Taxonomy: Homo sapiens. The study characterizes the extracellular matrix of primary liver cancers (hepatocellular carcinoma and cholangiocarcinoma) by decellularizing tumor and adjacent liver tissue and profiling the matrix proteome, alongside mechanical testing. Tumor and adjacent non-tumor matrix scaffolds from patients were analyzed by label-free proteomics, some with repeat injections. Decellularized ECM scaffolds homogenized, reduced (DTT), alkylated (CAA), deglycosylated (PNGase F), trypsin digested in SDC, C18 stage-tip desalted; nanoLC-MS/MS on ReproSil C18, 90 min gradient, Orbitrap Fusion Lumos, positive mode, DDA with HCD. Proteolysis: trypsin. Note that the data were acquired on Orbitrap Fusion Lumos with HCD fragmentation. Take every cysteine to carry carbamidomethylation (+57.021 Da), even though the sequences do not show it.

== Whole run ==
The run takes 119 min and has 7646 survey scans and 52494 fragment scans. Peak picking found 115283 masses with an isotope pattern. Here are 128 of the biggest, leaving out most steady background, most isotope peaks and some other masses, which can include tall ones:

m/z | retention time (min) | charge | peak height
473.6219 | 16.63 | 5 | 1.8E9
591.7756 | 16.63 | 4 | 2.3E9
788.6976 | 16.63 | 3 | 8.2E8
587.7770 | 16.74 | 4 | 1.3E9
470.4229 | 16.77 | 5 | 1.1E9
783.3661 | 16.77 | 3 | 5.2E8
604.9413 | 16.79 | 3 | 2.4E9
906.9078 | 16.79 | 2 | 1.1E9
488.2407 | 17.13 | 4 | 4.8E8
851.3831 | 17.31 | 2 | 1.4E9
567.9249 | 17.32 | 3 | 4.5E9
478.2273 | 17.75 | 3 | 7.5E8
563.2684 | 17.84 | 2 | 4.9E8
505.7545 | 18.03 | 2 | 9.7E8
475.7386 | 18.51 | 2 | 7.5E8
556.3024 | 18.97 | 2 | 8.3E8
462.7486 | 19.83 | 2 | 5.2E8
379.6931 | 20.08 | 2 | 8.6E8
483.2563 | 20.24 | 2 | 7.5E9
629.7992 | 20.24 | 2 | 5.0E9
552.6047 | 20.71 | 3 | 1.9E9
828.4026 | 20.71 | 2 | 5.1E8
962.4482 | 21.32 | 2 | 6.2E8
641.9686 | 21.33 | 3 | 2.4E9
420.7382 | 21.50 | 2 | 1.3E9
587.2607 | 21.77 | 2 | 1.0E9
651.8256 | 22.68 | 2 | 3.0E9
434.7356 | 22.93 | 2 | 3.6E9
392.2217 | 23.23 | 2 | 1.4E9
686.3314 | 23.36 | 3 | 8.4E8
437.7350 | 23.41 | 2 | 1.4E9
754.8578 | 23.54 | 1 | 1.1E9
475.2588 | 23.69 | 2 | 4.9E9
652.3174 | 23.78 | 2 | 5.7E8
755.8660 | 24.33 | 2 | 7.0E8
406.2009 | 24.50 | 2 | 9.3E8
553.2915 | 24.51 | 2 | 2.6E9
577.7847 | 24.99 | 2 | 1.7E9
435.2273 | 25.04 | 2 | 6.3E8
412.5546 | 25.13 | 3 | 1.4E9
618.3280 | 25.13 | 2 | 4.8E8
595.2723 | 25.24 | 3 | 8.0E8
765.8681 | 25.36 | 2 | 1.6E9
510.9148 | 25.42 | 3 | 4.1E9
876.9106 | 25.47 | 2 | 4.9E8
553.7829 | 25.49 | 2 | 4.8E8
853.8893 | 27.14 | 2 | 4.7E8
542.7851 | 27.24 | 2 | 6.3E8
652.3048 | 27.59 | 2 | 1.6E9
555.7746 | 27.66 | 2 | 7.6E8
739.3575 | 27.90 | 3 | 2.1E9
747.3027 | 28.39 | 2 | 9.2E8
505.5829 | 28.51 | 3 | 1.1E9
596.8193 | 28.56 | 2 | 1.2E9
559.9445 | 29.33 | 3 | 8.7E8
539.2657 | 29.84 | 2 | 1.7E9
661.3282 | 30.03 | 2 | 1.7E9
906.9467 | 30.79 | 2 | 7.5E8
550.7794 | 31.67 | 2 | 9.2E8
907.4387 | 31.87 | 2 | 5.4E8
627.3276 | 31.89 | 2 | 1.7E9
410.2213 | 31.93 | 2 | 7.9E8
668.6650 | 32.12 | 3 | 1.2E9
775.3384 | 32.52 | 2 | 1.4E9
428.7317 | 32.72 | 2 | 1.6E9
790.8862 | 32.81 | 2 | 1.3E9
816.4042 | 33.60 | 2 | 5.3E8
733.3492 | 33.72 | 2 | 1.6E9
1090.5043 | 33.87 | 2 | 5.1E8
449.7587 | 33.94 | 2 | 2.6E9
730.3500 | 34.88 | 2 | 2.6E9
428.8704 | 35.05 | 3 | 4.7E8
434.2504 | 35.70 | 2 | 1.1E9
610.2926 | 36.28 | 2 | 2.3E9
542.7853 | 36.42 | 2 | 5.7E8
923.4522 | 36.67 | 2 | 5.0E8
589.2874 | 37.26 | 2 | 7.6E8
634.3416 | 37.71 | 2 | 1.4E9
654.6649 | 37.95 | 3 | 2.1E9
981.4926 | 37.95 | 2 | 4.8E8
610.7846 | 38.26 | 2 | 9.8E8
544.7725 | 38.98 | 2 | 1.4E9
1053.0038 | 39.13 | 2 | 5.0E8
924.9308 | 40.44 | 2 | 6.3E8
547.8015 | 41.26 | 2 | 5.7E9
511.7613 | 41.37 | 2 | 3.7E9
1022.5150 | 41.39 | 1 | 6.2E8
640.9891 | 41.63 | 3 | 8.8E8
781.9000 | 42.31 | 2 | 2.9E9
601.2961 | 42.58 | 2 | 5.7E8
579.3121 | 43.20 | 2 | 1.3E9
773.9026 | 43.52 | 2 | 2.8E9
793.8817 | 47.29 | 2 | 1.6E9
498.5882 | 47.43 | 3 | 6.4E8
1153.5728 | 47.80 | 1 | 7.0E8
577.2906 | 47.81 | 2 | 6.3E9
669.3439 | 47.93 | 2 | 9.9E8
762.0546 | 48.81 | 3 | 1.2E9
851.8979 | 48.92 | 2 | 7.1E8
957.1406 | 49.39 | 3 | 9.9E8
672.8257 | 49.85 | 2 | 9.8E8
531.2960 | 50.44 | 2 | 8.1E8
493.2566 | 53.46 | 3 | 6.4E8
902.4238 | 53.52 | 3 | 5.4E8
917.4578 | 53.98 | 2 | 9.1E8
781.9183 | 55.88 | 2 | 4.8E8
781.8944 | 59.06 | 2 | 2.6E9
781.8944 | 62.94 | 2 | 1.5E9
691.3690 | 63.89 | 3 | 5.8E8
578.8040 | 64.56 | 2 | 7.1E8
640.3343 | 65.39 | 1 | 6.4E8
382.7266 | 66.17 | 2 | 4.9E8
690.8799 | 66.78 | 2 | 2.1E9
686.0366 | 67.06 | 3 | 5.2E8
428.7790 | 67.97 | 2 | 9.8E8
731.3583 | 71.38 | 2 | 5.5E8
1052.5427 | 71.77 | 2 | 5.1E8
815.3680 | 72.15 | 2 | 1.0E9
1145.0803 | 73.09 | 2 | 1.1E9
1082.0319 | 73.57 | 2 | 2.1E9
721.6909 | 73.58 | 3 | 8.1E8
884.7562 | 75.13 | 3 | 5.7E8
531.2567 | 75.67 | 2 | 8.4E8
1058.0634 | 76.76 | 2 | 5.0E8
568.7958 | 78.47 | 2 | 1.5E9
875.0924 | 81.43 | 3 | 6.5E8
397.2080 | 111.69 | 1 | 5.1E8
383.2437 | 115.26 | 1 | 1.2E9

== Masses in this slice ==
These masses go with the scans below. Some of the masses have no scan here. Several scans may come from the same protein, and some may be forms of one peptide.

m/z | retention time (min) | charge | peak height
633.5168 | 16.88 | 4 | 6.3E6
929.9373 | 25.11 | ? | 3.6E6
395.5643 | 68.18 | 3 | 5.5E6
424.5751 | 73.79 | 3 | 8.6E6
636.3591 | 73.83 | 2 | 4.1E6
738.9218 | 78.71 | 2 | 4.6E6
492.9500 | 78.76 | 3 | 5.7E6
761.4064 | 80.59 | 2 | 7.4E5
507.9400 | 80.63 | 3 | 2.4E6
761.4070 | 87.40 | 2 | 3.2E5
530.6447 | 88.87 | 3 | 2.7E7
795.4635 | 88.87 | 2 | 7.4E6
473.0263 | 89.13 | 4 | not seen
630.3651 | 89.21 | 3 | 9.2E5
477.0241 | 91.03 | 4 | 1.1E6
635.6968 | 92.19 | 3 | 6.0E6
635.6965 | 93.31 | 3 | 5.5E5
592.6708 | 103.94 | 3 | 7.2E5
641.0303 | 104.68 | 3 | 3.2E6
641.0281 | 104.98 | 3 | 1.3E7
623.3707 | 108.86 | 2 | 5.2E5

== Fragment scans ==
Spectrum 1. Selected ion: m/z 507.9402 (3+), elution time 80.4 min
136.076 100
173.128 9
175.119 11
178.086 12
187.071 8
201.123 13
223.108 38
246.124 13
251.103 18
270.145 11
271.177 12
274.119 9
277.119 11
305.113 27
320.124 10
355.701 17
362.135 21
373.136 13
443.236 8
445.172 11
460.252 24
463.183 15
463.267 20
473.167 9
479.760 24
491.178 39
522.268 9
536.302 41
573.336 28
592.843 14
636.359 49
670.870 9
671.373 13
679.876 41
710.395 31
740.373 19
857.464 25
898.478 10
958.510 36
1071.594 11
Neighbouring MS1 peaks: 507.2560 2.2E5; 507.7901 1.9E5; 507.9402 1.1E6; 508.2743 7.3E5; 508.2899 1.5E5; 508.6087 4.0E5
Top candidate: YSSLLTFHLSTPR
Match probability: 99%
Protein: Inhibin beta E chain (INHBE, P58166)
Fragment assignments: {"immonium Y": 136.076, "int. SL-CO": 173.128, "y(1)": 175.119, "int. SL": 201.123, "a(2)": 223.108, "b(2)": 251.103, "b(3)-H2O": 320.124, "y(6)²⁺": 355.701, "y(4)": 460.252, "y(8)²⁺": 479.760, "y(9)²⁺": 536.302, "y(5)": 573.336, "y(10)²⁺": 592.843, "y(11)²⁺": 636.359, "y(12)-H2O²⁺": 670.870, "y(12)-H2O²⁺ iso1": 671.373, "y(12)²⁺": 679.876, "y(6)": 710.395, "y(7)": 857.464, "y(8)": 958.510, "y(9)": 1071.594}

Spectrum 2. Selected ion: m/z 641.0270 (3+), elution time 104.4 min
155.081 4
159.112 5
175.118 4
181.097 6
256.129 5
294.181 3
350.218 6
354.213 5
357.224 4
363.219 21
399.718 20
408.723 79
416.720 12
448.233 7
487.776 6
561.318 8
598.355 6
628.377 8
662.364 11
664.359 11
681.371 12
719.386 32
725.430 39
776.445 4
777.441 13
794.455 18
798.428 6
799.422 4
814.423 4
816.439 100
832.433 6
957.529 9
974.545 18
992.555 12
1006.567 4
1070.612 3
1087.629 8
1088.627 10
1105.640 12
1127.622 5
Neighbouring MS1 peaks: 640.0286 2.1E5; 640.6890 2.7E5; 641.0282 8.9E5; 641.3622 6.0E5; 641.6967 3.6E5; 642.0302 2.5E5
Top candidate: LW(diox)LHVLPTLPGTLCLR
Match probability: 85%
Protein: Inhibin beta E chain (INHBE, P58166)
Fragment assignments: {"int. PG": 155.081, "y(1)": 175.118, "int. PGT": 256.129, "int. LHV": 350.218, "y(7)-H2O²⁺": 399.718, "y(7)²⁺": 408.723, "y(3)": 448.233, "b(8)-H2O²⁺": 487.776, "y(4)": 561.318, "y(5)": 662.364, "b(5)": 681.371, "y(6)": 719.386, "b(6)-H2O": 776.445, "b(6)": 794.455, "y(7)-H2O": 798.428, "y(7)": 816.439, "b(8)-H2O": 974.545, "b(8)": 992.555, "b(9)-H2O": 1087.629, "b(9)-H2O iso1": 1088.627, "b(9)": 1105.640, "y(10)": 1127.622}

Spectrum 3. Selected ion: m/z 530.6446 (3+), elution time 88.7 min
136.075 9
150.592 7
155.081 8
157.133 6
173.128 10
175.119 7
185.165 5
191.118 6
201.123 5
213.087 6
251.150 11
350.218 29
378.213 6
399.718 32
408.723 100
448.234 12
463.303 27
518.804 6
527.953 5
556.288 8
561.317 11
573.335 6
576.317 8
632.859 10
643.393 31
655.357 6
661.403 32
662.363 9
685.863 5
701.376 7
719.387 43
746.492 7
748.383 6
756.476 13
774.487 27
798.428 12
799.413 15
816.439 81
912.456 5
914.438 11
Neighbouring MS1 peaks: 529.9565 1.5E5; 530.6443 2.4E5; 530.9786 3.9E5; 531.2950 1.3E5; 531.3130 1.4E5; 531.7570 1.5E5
Against scan 2, this peptide measures about 331.15 Da lighter. The peaks in common include scan 2's y(1), y(3), y(4), y(5), y(6), y(7) and y(7)²⁺. Moved by the same mass: that scan's b(5) to 350.218 (b(3) here), b(6) to 463.303 (b(4) here), b(8) to 661.403 (b(6) here), b(9) to 774.487 (b(7) here).
Top candidate: LHVLPTLPGTLCLR
Match probability: 99%
Protein: Inhibin beta E chain (INHBE, P58166)
Fragment assignments: {"int. PG": 155.081, "y(1)": 175.119, "b(2)": 251.150, "b(3)": 350.218, "y(7)-H2O²⁺": 399.718, "y(7)²⁺": 408.723, "y(3)": 448.234, "b(4)": 463.303, "y(4)": 561.317, "b(6)-H2O": 643.393, "b(6)": 661.403, "y(5)": 662.363, "y(6)-H2O": 701.376, "y(6)": 719.387, "a(7)": 746.492, "b(7)-H2O": 756.476, "b(7)": 774.487, "y(7)-H2O": 798.428, "y(7)-NH3": 799.413, "y(7)": 816.439}

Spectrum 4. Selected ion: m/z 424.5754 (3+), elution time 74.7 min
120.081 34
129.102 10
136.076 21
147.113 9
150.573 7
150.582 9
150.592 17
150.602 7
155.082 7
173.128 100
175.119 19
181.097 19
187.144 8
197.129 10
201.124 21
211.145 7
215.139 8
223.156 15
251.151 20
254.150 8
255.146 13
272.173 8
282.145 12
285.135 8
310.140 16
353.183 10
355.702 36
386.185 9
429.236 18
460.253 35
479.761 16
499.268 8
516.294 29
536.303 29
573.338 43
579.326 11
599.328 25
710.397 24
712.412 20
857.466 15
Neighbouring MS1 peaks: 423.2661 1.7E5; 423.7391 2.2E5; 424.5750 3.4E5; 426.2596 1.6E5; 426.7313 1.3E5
Against scan 1, this peptide measures about 250.09 Da lighter. Shared peaks include scan 1's y(1), y(4), y(5), y(6), y(6)²⁺, y(7), y(8)²⁺ and y(9)²⁺.
Top candidate: SLLTFHLSTPR
Match probability: 99%
Protein: Inhibin beta E chain (INHBE, P58166)
Fragment assignments: {"immonium F": 120.081, "a(2)": 173.128, "y(1)": 175.119, "int. LT-CO": 187.144, "int. LT-H2O": 197.129, "b(2)": 201.124, "int. LT": 215.139, "int. HL-CO": 223.156, "int. HL": 251.151, "y(2)-NH3": 255.146, "y(2)": 272.173, "int. FH": 285.135, "y(6)²⁺": 355.702, "int. TFH": 386.185, "y(7)²⁺": 429.236, "y(4)": 460.253, "y(8)²⁺": 479.761, "int. LTFH": 499.268, "y(9)²⁺": 536.303, "y(5)": 573.338, "y(6)": 710.397, "y(7)": 857.466}

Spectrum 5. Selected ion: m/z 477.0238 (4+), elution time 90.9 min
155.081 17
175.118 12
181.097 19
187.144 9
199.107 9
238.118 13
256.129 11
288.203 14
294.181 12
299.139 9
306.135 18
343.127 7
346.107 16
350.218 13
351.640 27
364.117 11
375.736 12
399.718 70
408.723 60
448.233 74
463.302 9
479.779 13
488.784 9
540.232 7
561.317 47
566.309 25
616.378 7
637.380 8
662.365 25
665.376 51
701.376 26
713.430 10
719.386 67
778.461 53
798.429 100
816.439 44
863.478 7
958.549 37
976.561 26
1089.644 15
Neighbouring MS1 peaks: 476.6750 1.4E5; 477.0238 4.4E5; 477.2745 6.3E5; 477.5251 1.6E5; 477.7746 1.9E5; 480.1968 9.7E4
Relative to scan 2, the neutral mass is about 15.99 Da lighter. Recurring here: that scan's y(1), y(3), y(4), y(5), y(6), y(7) and y(7)²⁺. Moved by the same mass: that scan's b(5) to 665.376, b(6) to 778.461, b(8) to 976.561, b(9) to 1089.644.
Top candidate: LW(ox)LHVLPTLPGTLCLR
Match probability: 70%
Protein: Inhibin beta E chain (INHBE, P58166), if the peptide is right
Fragment assignments: {"int. PG": 155.081, "y(1)": 175.118, "int. PT-H2O": 181.097, "int. PT": 199.107, "int. PGT-H2O": 238.118, "int. PGT": 256.129, "y(2)": 288.203, "int. LHV": 350.218, "y(7)-H2O²⁺": 399.718, "y(7)²⁺": 408.723, "y(3)": 448.233, "int. LHVL": 463.302, "b(8)-H2O²⁺": 479.779, "b(8)²⁺": 488.784, "y(4)": 561.317, "b(4)": 566.309, "a(5)": 637.380, "y(5)": 662.365, "b(5)": 665.376, "y(6)-H2O": 701.376, "y(6)": 719.386, "b(6)": 778.461, "y(7)-H2O": 798.429, "y(7)": 816.439, "b(8)-H2O": 958.549, "b(8)": 976.561, "b(9)": 1089.644}

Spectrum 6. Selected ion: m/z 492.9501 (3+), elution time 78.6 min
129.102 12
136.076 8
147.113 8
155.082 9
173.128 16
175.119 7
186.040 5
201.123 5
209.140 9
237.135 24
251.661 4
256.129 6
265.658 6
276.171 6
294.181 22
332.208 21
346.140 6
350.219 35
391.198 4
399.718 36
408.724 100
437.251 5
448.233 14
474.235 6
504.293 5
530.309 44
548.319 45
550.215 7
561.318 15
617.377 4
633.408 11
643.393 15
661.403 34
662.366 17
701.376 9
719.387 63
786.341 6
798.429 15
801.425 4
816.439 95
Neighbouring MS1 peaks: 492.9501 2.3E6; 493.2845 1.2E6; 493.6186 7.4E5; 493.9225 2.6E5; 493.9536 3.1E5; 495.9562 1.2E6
Relative to scan 3, this peptide measures about 113.08 Da lighter. Shared peaks include scan 3's y(1), y(3), y(4), y(5), y(6), y(7) and y(7)²⁺. Shifted by that mass: that scan's b(3) to 237.135 (b(2) here), b(4) to 350.219 (b(3) here), b(6) to 548.319 (b(5) here), b(7) to 661.403 (b(6) here).
Top candidate: HVLPTLPGTLCLR
Match probability: 99%
Protein: Inhibin beta E chain (INHBE, P58166)
Fragment assignments: {"int. PG": 155.082, "y(1)": 175.119, "a(2)": 209.140, "b(2)": 237.135, "int. PGT": 256.129, "b(5)-H2O²⁺": 265.658, "b(3)-H2O": 332.208, "b(3)": 350.219, "y(7)-H2O²⁺": 399.718, "y(7)²⁺": 408.724, "y(3)": 448.233, "b(5)-H2O": 530.309, "b(5)": 548.319, "y(4)": 561.318, "a(6)": 633.408, "b(6)-H2O": 643.393, "b(6)": 661.403, "y(5)": 662.366, "y(6)-H2O": 701.376, "y(6)": 719.387, "y(7)-H2O": 798.429, "y(7)": 816.439}

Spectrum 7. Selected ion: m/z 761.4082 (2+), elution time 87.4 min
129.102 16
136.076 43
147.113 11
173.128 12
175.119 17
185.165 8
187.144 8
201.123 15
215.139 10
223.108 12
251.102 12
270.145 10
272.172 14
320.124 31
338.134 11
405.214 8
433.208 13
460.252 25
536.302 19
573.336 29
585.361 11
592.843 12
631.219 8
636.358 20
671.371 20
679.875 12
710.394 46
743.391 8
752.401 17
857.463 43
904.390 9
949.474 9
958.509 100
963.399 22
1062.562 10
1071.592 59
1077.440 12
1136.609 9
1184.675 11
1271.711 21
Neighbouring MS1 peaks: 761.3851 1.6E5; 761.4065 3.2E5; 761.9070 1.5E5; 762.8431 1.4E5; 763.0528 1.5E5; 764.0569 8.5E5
Same neutral mass as scan 1, in a different charge state, but 7 min later. The peaks in common include that scan's y(6), y(7), y(8), y(9), y(9)²⁺, y(10)²⁺, y(11)²⁺ and y(12)²⁺.
Top candidate: YSSLLTFHLSTPR
Match probability: 99%
Protein: Inhibin beta E chain (INHBE, P58166)
Fragment assignments: {"immonium Y": 136.076, "int. SL-CO": 173.128, "y(1)": 175.119, "int. LT-CO": 187.144, "int. SL": 201.123, "int. LT": 215.139, "a(2)": 223.108, "b(2)": 251.102, "y(2)": 272.172, "b(3)-H2O": 320.124, "b(3)": 338.134, "b(4)-H2O": 433.208, "y(4)": 460.252, "y(9)²⁺": 536.302, "y(5)": 573.336, "y(10)²⁺": 592.843, "y(11)²⁺": 636.358, "y(12)²⁺": 679.875, "y(6)": 710.394, "prec-H2O²⁺": 752.401, "y(7)": 857.463, "b(8)": 949.474, "y(8)": 958.509, "b(9)": 1062.562, "y(9)": 1071.592, "y(10)": 1184.675, "y(11)": 1271.711}

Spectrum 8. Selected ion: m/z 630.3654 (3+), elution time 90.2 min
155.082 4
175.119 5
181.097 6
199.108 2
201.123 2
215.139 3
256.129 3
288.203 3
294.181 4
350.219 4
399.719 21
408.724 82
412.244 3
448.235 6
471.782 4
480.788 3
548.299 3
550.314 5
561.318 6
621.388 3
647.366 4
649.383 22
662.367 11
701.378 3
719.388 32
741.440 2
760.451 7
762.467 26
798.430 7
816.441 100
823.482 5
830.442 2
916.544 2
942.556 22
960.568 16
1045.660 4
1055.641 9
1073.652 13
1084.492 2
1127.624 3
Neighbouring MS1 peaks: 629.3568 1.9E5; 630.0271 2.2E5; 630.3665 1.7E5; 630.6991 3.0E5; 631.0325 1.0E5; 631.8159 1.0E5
Relative to scan 2, this peptide measures about 31.98 Da lighter. The peaks in common include scan 2's y(1), y(3), y(4), y(5), y(6), y(7), y(7)²⁺ and y(10). Moved by the same mass: scan 2's b(5) to 649.383, b(6) to 762.467, b(8) to 960.568, b(9) to 1073.652.
Top candidate: LWLHVLPTLPGTLCLR
Match probability: 99%
Protein: Inhibin beta E chain (INHBE, P58166)
Fragment assignments: {"int. PG": 155.082, "y(1)": 175.119, "int. PT-H2O": 181.097, "int. PT": 199.108, "int. TL": 215.139, "int. PGT": 256.129, "y(2)": 288.203, "int. LHV": 350.219, "y(7)-H2O²⁺": 399.719, "y(7)²⁺": 408.724, "y(3)": 448.235, "b(8)-H2O²⁺": 471.782, "b(8)²⁺": 480.788, "b(4)": 550.314, "y(4)": 561.318, "a(5)": 621.388, "b(5)": 649.383, "y(5)": 662.367, "y(6)-H2O": 701.378, "y(6)": 719.388, "b(6)": 762.467, "y(7)-H2O": 798.430, "y(7)": 816.441, "b(8)-H2O": 942.556, "b(8)": 960.568, "a(9)": 1045.660, "b(9)-H2O": 1055.641, "b(9)": 1073.652, "y(10)": 1127.624}

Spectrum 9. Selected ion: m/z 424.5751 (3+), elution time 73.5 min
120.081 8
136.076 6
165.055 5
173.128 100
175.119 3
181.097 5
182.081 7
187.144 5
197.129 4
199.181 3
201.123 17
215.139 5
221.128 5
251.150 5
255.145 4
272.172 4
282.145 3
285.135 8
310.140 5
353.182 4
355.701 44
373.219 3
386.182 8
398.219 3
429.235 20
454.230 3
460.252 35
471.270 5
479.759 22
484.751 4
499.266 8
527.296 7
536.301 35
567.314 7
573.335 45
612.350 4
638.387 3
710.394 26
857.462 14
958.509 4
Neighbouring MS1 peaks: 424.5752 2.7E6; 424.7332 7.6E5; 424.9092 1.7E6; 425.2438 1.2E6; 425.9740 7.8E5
Same precursor as scan 4. Recurring here: that scan's y(4), y(5), y(6), y(6)²⁺, y(7), y(7)²⁺, y(8)²⁺ and y(9)²⁺.
Top candidate: SLLTFHLSTPR
Match probability: 99%
Protein: Inhibin beta E chain (INHBE, P58166)
Fragment assignments: {"immonium F": 120.081, "a(2)": 173.128, "y(1)": 175.119, "int. LT-CO": 187.144, "int. LT-H2O": 197.129, "b(2)": 201.123, "int. LT": 215.139, "int. HL": 251.150, "y(2)-NH3": 255.145, "y(2)": 272.172, "int. FH": 285.135, "y(6)²⁺": 355.701, "y(3)": 373.219, "int. TFH": 386.182, "int. FHL": 398.219, "y(7)²⁺": 429.235, "y(4)": 460.252, "y(8)²⁺": 479.759, "int. LTFH": 499.266, "y(9)-H2O²⁺": 527.296, "y(9)²⁺": 536.301, "y(5)": 573.335, "y(6)": 710.394, "y(7)": 857.462, "y(8)": 958.509}

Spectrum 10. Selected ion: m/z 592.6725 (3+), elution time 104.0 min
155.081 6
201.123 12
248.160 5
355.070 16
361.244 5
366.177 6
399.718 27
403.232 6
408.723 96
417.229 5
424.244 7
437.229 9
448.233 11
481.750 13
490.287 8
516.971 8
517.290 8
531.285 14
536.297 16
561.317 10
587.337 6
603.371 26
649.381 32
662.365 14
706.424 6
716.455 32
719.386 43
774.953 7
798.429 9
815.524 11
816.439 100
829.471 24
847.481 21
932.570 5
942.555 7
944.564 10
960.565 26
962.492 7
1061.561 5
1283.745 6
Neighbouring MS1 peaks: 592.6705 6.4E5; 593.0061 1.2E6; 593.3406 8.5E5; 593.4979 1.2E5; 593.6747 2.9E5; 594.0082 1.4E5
Against scan 8, this peptide measures about 113.08 Da lighter. The peaks in common include that scan's y(3), y(4), y(5), y(6), y(7) and y(7)²⁺. Moved by the same mass, divided by the ion's charge: that scan's b(4) to 437.229 (b(3) here), b(5) to 536.297 (b(4) here), b(6) to 649.381 (b(5) here), b(8) to 847.481 (b(7) here), b(8)²⁺ to 424.244 (b(7)²⁺ here).
Top candidate: WLHVLPTLPGTLCLR
Match probability: 99%
Protein: Inhibin beta E chain (INHBE, P58166)
Fragment assignments: {"int. PG": 155.081, "y(7)-H2O²⁺": 399.718, "y(7)²⁺": 408.723, "b(7)²⁺": 424.244, "b(3)": 437.229, "y(3)": 448.233, "b(4)": 536.297, "y(4)": 561.317, "b(5)": 649.381, "y(5)": 662.365, "y(6)": 719.386, "y(7)-H2O": 798.429, "y(7)": 816.439, "b(7)-H2O": 829.471, "b(7)": 847.481, "a(8)": 932.570, "b(8)-H2O": 942.555, "b(8)": 960.565}

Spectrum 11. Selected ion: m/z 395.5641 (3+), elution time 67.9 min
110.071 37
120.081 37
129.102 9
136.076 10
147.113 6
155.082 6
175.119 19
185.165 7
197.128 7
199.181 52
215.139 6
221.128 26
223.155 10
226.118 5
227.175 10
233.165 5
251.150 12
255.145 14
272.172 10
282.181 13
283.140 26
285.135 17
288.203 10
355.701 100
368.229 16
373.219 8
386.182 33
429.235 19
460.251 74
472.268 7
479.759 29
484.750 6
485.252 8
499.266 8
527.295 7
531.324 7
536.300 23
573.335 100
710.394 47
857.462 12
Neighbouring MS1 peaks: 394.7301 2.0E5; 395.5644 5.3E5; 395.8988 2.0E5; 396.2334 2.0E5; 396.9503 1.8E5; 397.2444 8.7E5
Relative to scan 9, this peptide measures about 87.03 Da lighter. Recurring here: scan 9's y(4), y(5), y(6), y(6)²⁺, y(7), y(7)²⁺, y(8)²⁺ and y(9)²⁺.
Top candidate: LLTFHLSTPR
Match probability: 99%
Protein: Inhibin beta E chain (INHBE, P58166)
Fragment assignments: {"immonium H": 110.071, "immonium F": 120.081, "y(1)": 175.119, "int. LT-H2O": 197.128, "a(2)": 199.181, "int. LT": 215.139, "int. HL-CO": 223.155, "b(2)": 227.175, "int. HL": 251.150, "y(2)-NH3": 255.145, "y(2)": 272.172, "int. FH": 285.135, "y(6)²⁺": 355.701, "y(3)": 373.219, "int. TFH": 386.182, "y(7)²⁺": 429.235, "y(4)": 460.251, "y(8)²⁺": 479.759, "int. FHLS": 485.252, "int. LTFH": 499.266, "y(9)-H2O²⁺": 527.295, "y(9)²⁺": 536.300, "y(5)": 573.335, "y(6)": 710.394, "y(7)": 857.462}

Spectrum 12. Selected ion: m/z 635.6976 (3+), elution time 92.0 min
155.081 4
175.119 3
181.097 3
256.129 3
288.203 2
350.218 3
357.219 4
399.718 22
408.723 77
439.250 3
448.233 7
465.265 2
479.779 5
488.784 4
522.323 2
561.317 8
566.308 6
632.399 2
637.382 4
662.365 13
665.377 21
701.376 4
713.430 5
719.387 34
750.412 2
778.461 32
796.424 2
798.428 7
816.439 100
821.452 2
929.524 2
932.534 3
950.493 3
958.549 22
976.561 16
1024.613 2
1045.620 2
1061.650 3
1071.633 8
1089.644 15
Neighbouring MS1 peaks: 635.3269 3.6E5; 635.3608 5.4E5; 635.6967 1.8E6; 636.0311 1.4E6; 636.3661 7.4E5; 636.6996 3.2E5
Relative to scan 8, the neutral mass is about 16.00 Da heavier. The peaks in common include scan 8's y(1), y(2), y(3), y(4), y(5), y(6), y(7) and y(7)²⁺. Moved by the same mass, divided by the ion's charge: scan 8's b(4) to 566.308, b(5) to 665.377, b(6) to 778.461, b(8) to 976.561, b(8)²⁺ to 488.784.
Top candidate: LW(ox)LHVLPTLPGTLCLR
Match probability: 70%
Protein: Inhibin beta E chain (INHBE, P58166), if the peptide is right
Fragment assignments: {"int. PG": 155.081, "y(1)": 175.119, "int. PGT": 256.129, "y(2)": 288.203, "int. LHV": 350.218, "y(7)-H2O²⁺": 399.718, "y(7)²⁺": 408.723, "y(3)": 448.233, "y(8)²⁺": 465.265, "b(8)-H2O²⁺": 479.779, "b(8)²⁺": 488.784, "y(4)": 561.317, "b(4)": 566.308, "a(5)": 637.382, "y(5)": 662.365, "b(5)": 665.377, "y(6)-H2O": 701.376, "y(6)": 719.387, "b(6)": 778.461, "y(7)-H2O": 798.428, "y(7)": 816.439, "y(8)": 929.524, "b(8)-H2O": 958.549, "b(8)": 976.561, "a(9)": 1061.650, "b(9)-H2O": 1071.633, "b(9)": 1089.644}

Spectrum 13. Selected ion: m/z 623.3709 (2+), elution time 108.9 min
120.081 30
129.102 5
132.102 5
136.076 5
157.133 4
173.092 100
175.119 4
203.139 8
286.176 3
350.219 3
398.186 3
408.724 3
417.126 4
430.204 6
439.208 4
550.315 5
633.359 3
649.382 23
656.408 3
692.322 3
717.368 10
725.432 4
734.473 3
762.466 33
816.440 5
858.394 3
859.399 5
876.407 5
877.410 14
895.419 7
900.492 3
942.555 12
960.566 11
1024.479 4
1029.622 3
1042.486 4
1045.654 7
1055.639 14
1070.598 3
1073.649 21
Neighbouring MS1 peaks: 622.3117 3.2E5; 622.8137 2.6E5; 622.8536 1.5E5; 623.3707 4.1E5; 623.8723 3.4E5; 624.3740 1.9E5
Against scan 8, this peptide measures about 643.35 Da lighter. Shared peaks include that scan's b(4), b(5), b(6), b(8) and b(9). Shifted by that mass: that scan's y(7) to 173.092 (y(2) here).
Top candidate: LWLHVLPTLPG
Match probability: 99%
Protein: Inhibin beta E chain (INHBE, P58166)
Fragment assignments: {"y(2)": 173.092, "y(3)": 286.176, "int. LHV": 350.219, "b(4)": 550.315, "b(5)": 649.382, "a(6)": 734.473, "b(6)": 762.466, "b(8)-H2O": 942.555, "b(8)": 960.566, "a(9)": 1045.654, "b(9)-H2O": 1055.639, "b(9)": 1073.649}

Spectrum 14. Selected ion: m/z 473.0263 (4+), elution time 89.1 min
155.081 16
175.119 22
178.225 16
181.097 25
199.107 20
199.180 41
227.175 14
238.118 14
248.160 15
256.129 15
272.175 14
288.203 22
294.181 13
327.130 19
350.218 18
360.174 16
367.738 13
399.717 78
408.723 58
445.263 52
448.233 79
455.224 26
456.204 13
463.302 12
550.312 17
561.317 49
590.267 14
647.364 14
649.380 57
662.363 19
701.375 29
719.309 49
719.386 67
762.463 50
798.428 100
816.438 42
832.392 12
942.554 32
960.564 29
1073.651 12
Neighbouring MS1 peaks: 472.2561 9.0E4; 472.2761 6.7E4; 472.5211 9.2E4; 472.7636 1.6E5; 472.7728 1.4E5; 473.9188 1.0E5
The same neutral mass as scan 8, at another charge. The peaks in common include scan 8's y(1), y(2), y(3), y(4), y(5), y(6), y(7) and y(7)²⁺.
Top candidate: LWLHVLPTLPGTLCLR
Match probability: 99%
Protein: Inhibin beta E chain (INHBE, P58166)
Fragment assignments: {"int. PG": 155.081, "y(1)": 175.119, "int. PT-H2O": 181.097, "int. PT": 199.107, "int. PGT-H2O": 238.118, "int. PGT": 256.129, "a(2)": 272.175, "y(2)": 288.203, "int. LHV": 350.218, "y(7)-H2O²⁺": 399.717, "y(7)²⁺": 408.723, "y(3)": 448.233, "int. LHVL": 463.302, "b(4)": 550.312, "y(4)": 561.317, "b(5)": 649.380, "y(5)": 662.363, "y(6)-H2O": 701.375, "y(6)": 719.386, "b(6)": 762.463, "y(7)-H2O": 798.428, "y(7)": 816.438, "b(8)-H2O": 942.554, "b(8)": 960.564, "b(9)": 1073.651}

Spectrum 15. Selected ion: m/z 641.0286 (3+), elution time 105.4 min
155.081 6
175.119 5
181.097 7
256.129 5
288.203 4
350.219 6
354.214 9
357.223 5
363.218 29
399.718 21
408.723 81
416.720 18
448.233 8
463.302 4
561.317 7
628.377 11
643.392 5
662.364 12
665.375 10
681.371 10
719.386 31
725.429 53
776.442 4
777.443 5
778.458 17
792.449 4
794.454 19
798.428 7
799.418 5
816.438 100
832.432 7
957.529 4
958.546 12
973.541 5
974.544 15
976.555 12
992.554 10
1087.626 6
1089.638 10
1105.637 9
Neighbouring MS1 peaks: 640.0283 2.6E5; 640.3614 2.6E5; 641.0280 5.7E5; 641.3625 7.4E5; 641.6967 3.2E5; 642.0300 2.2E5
The same precursor as scan 2. Shared peaks include that scan's b(9), y(1), y(3), y(4), y(5), y(6), y(7) and y(7)²⁺.
Top candidate: LW(diox)LHVLPTLPGTLCLR
Match probability: 85%
Protein: Inhibin beta E chain (INHBE, P58166)
Fragment assignments: {"int. PG": 155.081, "y(1)": 175.119, "int. PGT": 256.129, "y(2)": 288.203, "int. LHV": 350.219, "y(7)-H2O²⁺": 399.718, "y(7)²⁺": 408.723, "y(3)": 448.233, "int. LHVL": 463.302, "y(4)": 561.317, "y(5)": 662.364, "b(5)": 681.371, "y(6)": 719.386, "b(6)-H2O": 776.442, "b(6)": 794.454, "y(7)-H2O": 798.428, "y(7)-NH3": 799.418, "y(7)": 816.438, "b(8)-H2O": 974.544, "b(8)": 992.554, "b(9)-H2O": 1087.626, "b(9)": 1105.637}

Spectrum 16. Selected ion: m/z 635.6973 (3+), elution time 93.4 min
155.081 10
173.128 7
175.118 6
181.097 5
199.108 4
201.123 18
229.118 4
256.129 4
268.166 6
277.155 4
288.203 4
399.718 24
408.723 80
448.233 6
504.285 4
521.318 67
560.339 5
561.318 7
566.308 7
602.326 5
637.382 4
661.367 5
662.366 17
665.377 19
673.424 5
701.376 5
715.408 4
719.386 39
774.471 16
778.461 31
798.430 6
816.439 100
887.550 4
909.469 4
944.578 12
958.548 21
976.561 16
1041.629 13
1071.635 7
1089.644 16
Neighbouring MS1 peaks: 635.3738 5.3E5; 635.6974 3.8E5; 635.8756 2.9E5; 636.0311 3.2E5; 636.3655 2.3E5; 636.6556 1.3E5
Against scan 14, the neutral mass is about 15.99 Da heavier. Recurring here: that scan's y(1), y(2), y(3), y(4), y(5), y(6), y(7) and y(7)²⁺. Shifted by that mass: that scan's b(4) to 566.308, b(5) to 665.377, b(6) to 778.461, b(8) to 976.561, b(9) to 1089.644.
Top candidate: LW(ox)LHVLPTLPGTLCLR
Match probability: 70%
Protein: Inhibin beta E chain (INHBE, P58166), if the peptide is right
Fragment assignments: {"int. PG": 155.081, "y(1)": 175.118, "int. PT-H2O": 181.097, "int. PT": 199.108, "int. PGT": 256.129, "int. LPG": 268.166, "y(2)": 288.203, "y(7)-H2O²⁺": 399.718, "y(7)²⁺": 408.723, "y(3)": 448.233, "y(4)": 561.318, "b(4)": 566.308, "a(5)": 637.382, "y(5)": 662.366, "b(5)": 665.377, "y(6)-H2O": 701.376, "y(6)": 719.386, "b(6)": 778.461, "y(7)-H2O": 798.430, "y(7)": 816.439, "b(8)-H2O": 958.548, "b(8)": 976.561, "b(9)-H2O": 1071.635, "b(9)": 1089.644}

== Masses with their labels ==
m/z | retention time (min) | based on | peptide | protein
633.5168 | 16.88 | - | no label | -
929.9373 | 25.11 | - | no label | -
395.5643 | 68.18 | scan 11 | LLTFHLSTPR | INHBE
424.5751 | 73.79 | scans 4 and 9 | SLLTFHLSTPR | INHBE
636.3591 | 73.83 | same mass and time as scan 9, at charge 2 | SLLTFHLSTPR | INHBE
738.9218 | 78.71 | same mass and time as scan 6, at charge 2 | HVLPTLPGTLCLR | INHBE
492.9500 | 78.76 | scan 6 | HVLPTLPGTLCLR | INHBE
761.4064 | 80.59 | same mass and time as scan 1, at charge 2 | YSSLLTFHLSTPR | INHBE
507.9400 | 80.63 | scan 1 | YSSLLTFHLSTPR | INHBE
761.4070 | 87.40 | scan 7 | YSSLLTFHLSTPR | INHBE
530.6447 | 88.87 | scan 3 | LHVLPTLPGTLCLR | INHBE
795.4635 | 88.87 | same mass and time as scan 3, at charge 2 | LHVLPTLPGTLCLR | INHBE
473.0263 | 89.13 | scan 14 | LWLHVLPTLPGTLCLR | INHBE
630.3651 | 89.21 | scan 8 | LWLHVLPTLPGTLCLR | INHBE
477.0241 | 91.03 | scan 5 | LW(ox)LHVLPTLPGTLCLR (uncertain) | INHBE, if the peptide is right
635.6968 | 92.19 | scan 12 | LW(ox)LHVLPTLPGTLCLR (uncertain) | INHBE, if the peptide is right
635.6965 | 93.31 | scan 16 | LW(ox)LHVLPTLPGTLCLR (uncertain) | INHBE, if the peptide is right
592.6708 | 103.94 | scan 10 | WLHVLPTLPGTLCLR | INHBE
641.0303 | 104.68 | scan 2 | LW(diox)LHVLPTLPGTLCLR | INHBE
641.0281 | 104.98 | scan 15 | LW(diox)LHVLPTLPGTLCLR | INHBE
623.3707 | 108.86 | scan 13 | LWLHVLPTLPG | INHBE

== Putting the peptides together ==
- Scans 1, 2, 3, 4, 6, 7, 8, 9, 10, 11, 13, 14 and 15: 8 peptides of Inhibin beta E chain (INHBE, P58166). These scans cover residues 105-117 and 126-141 of its 350 residues. Scans 5, 12 and 16 may belong here too.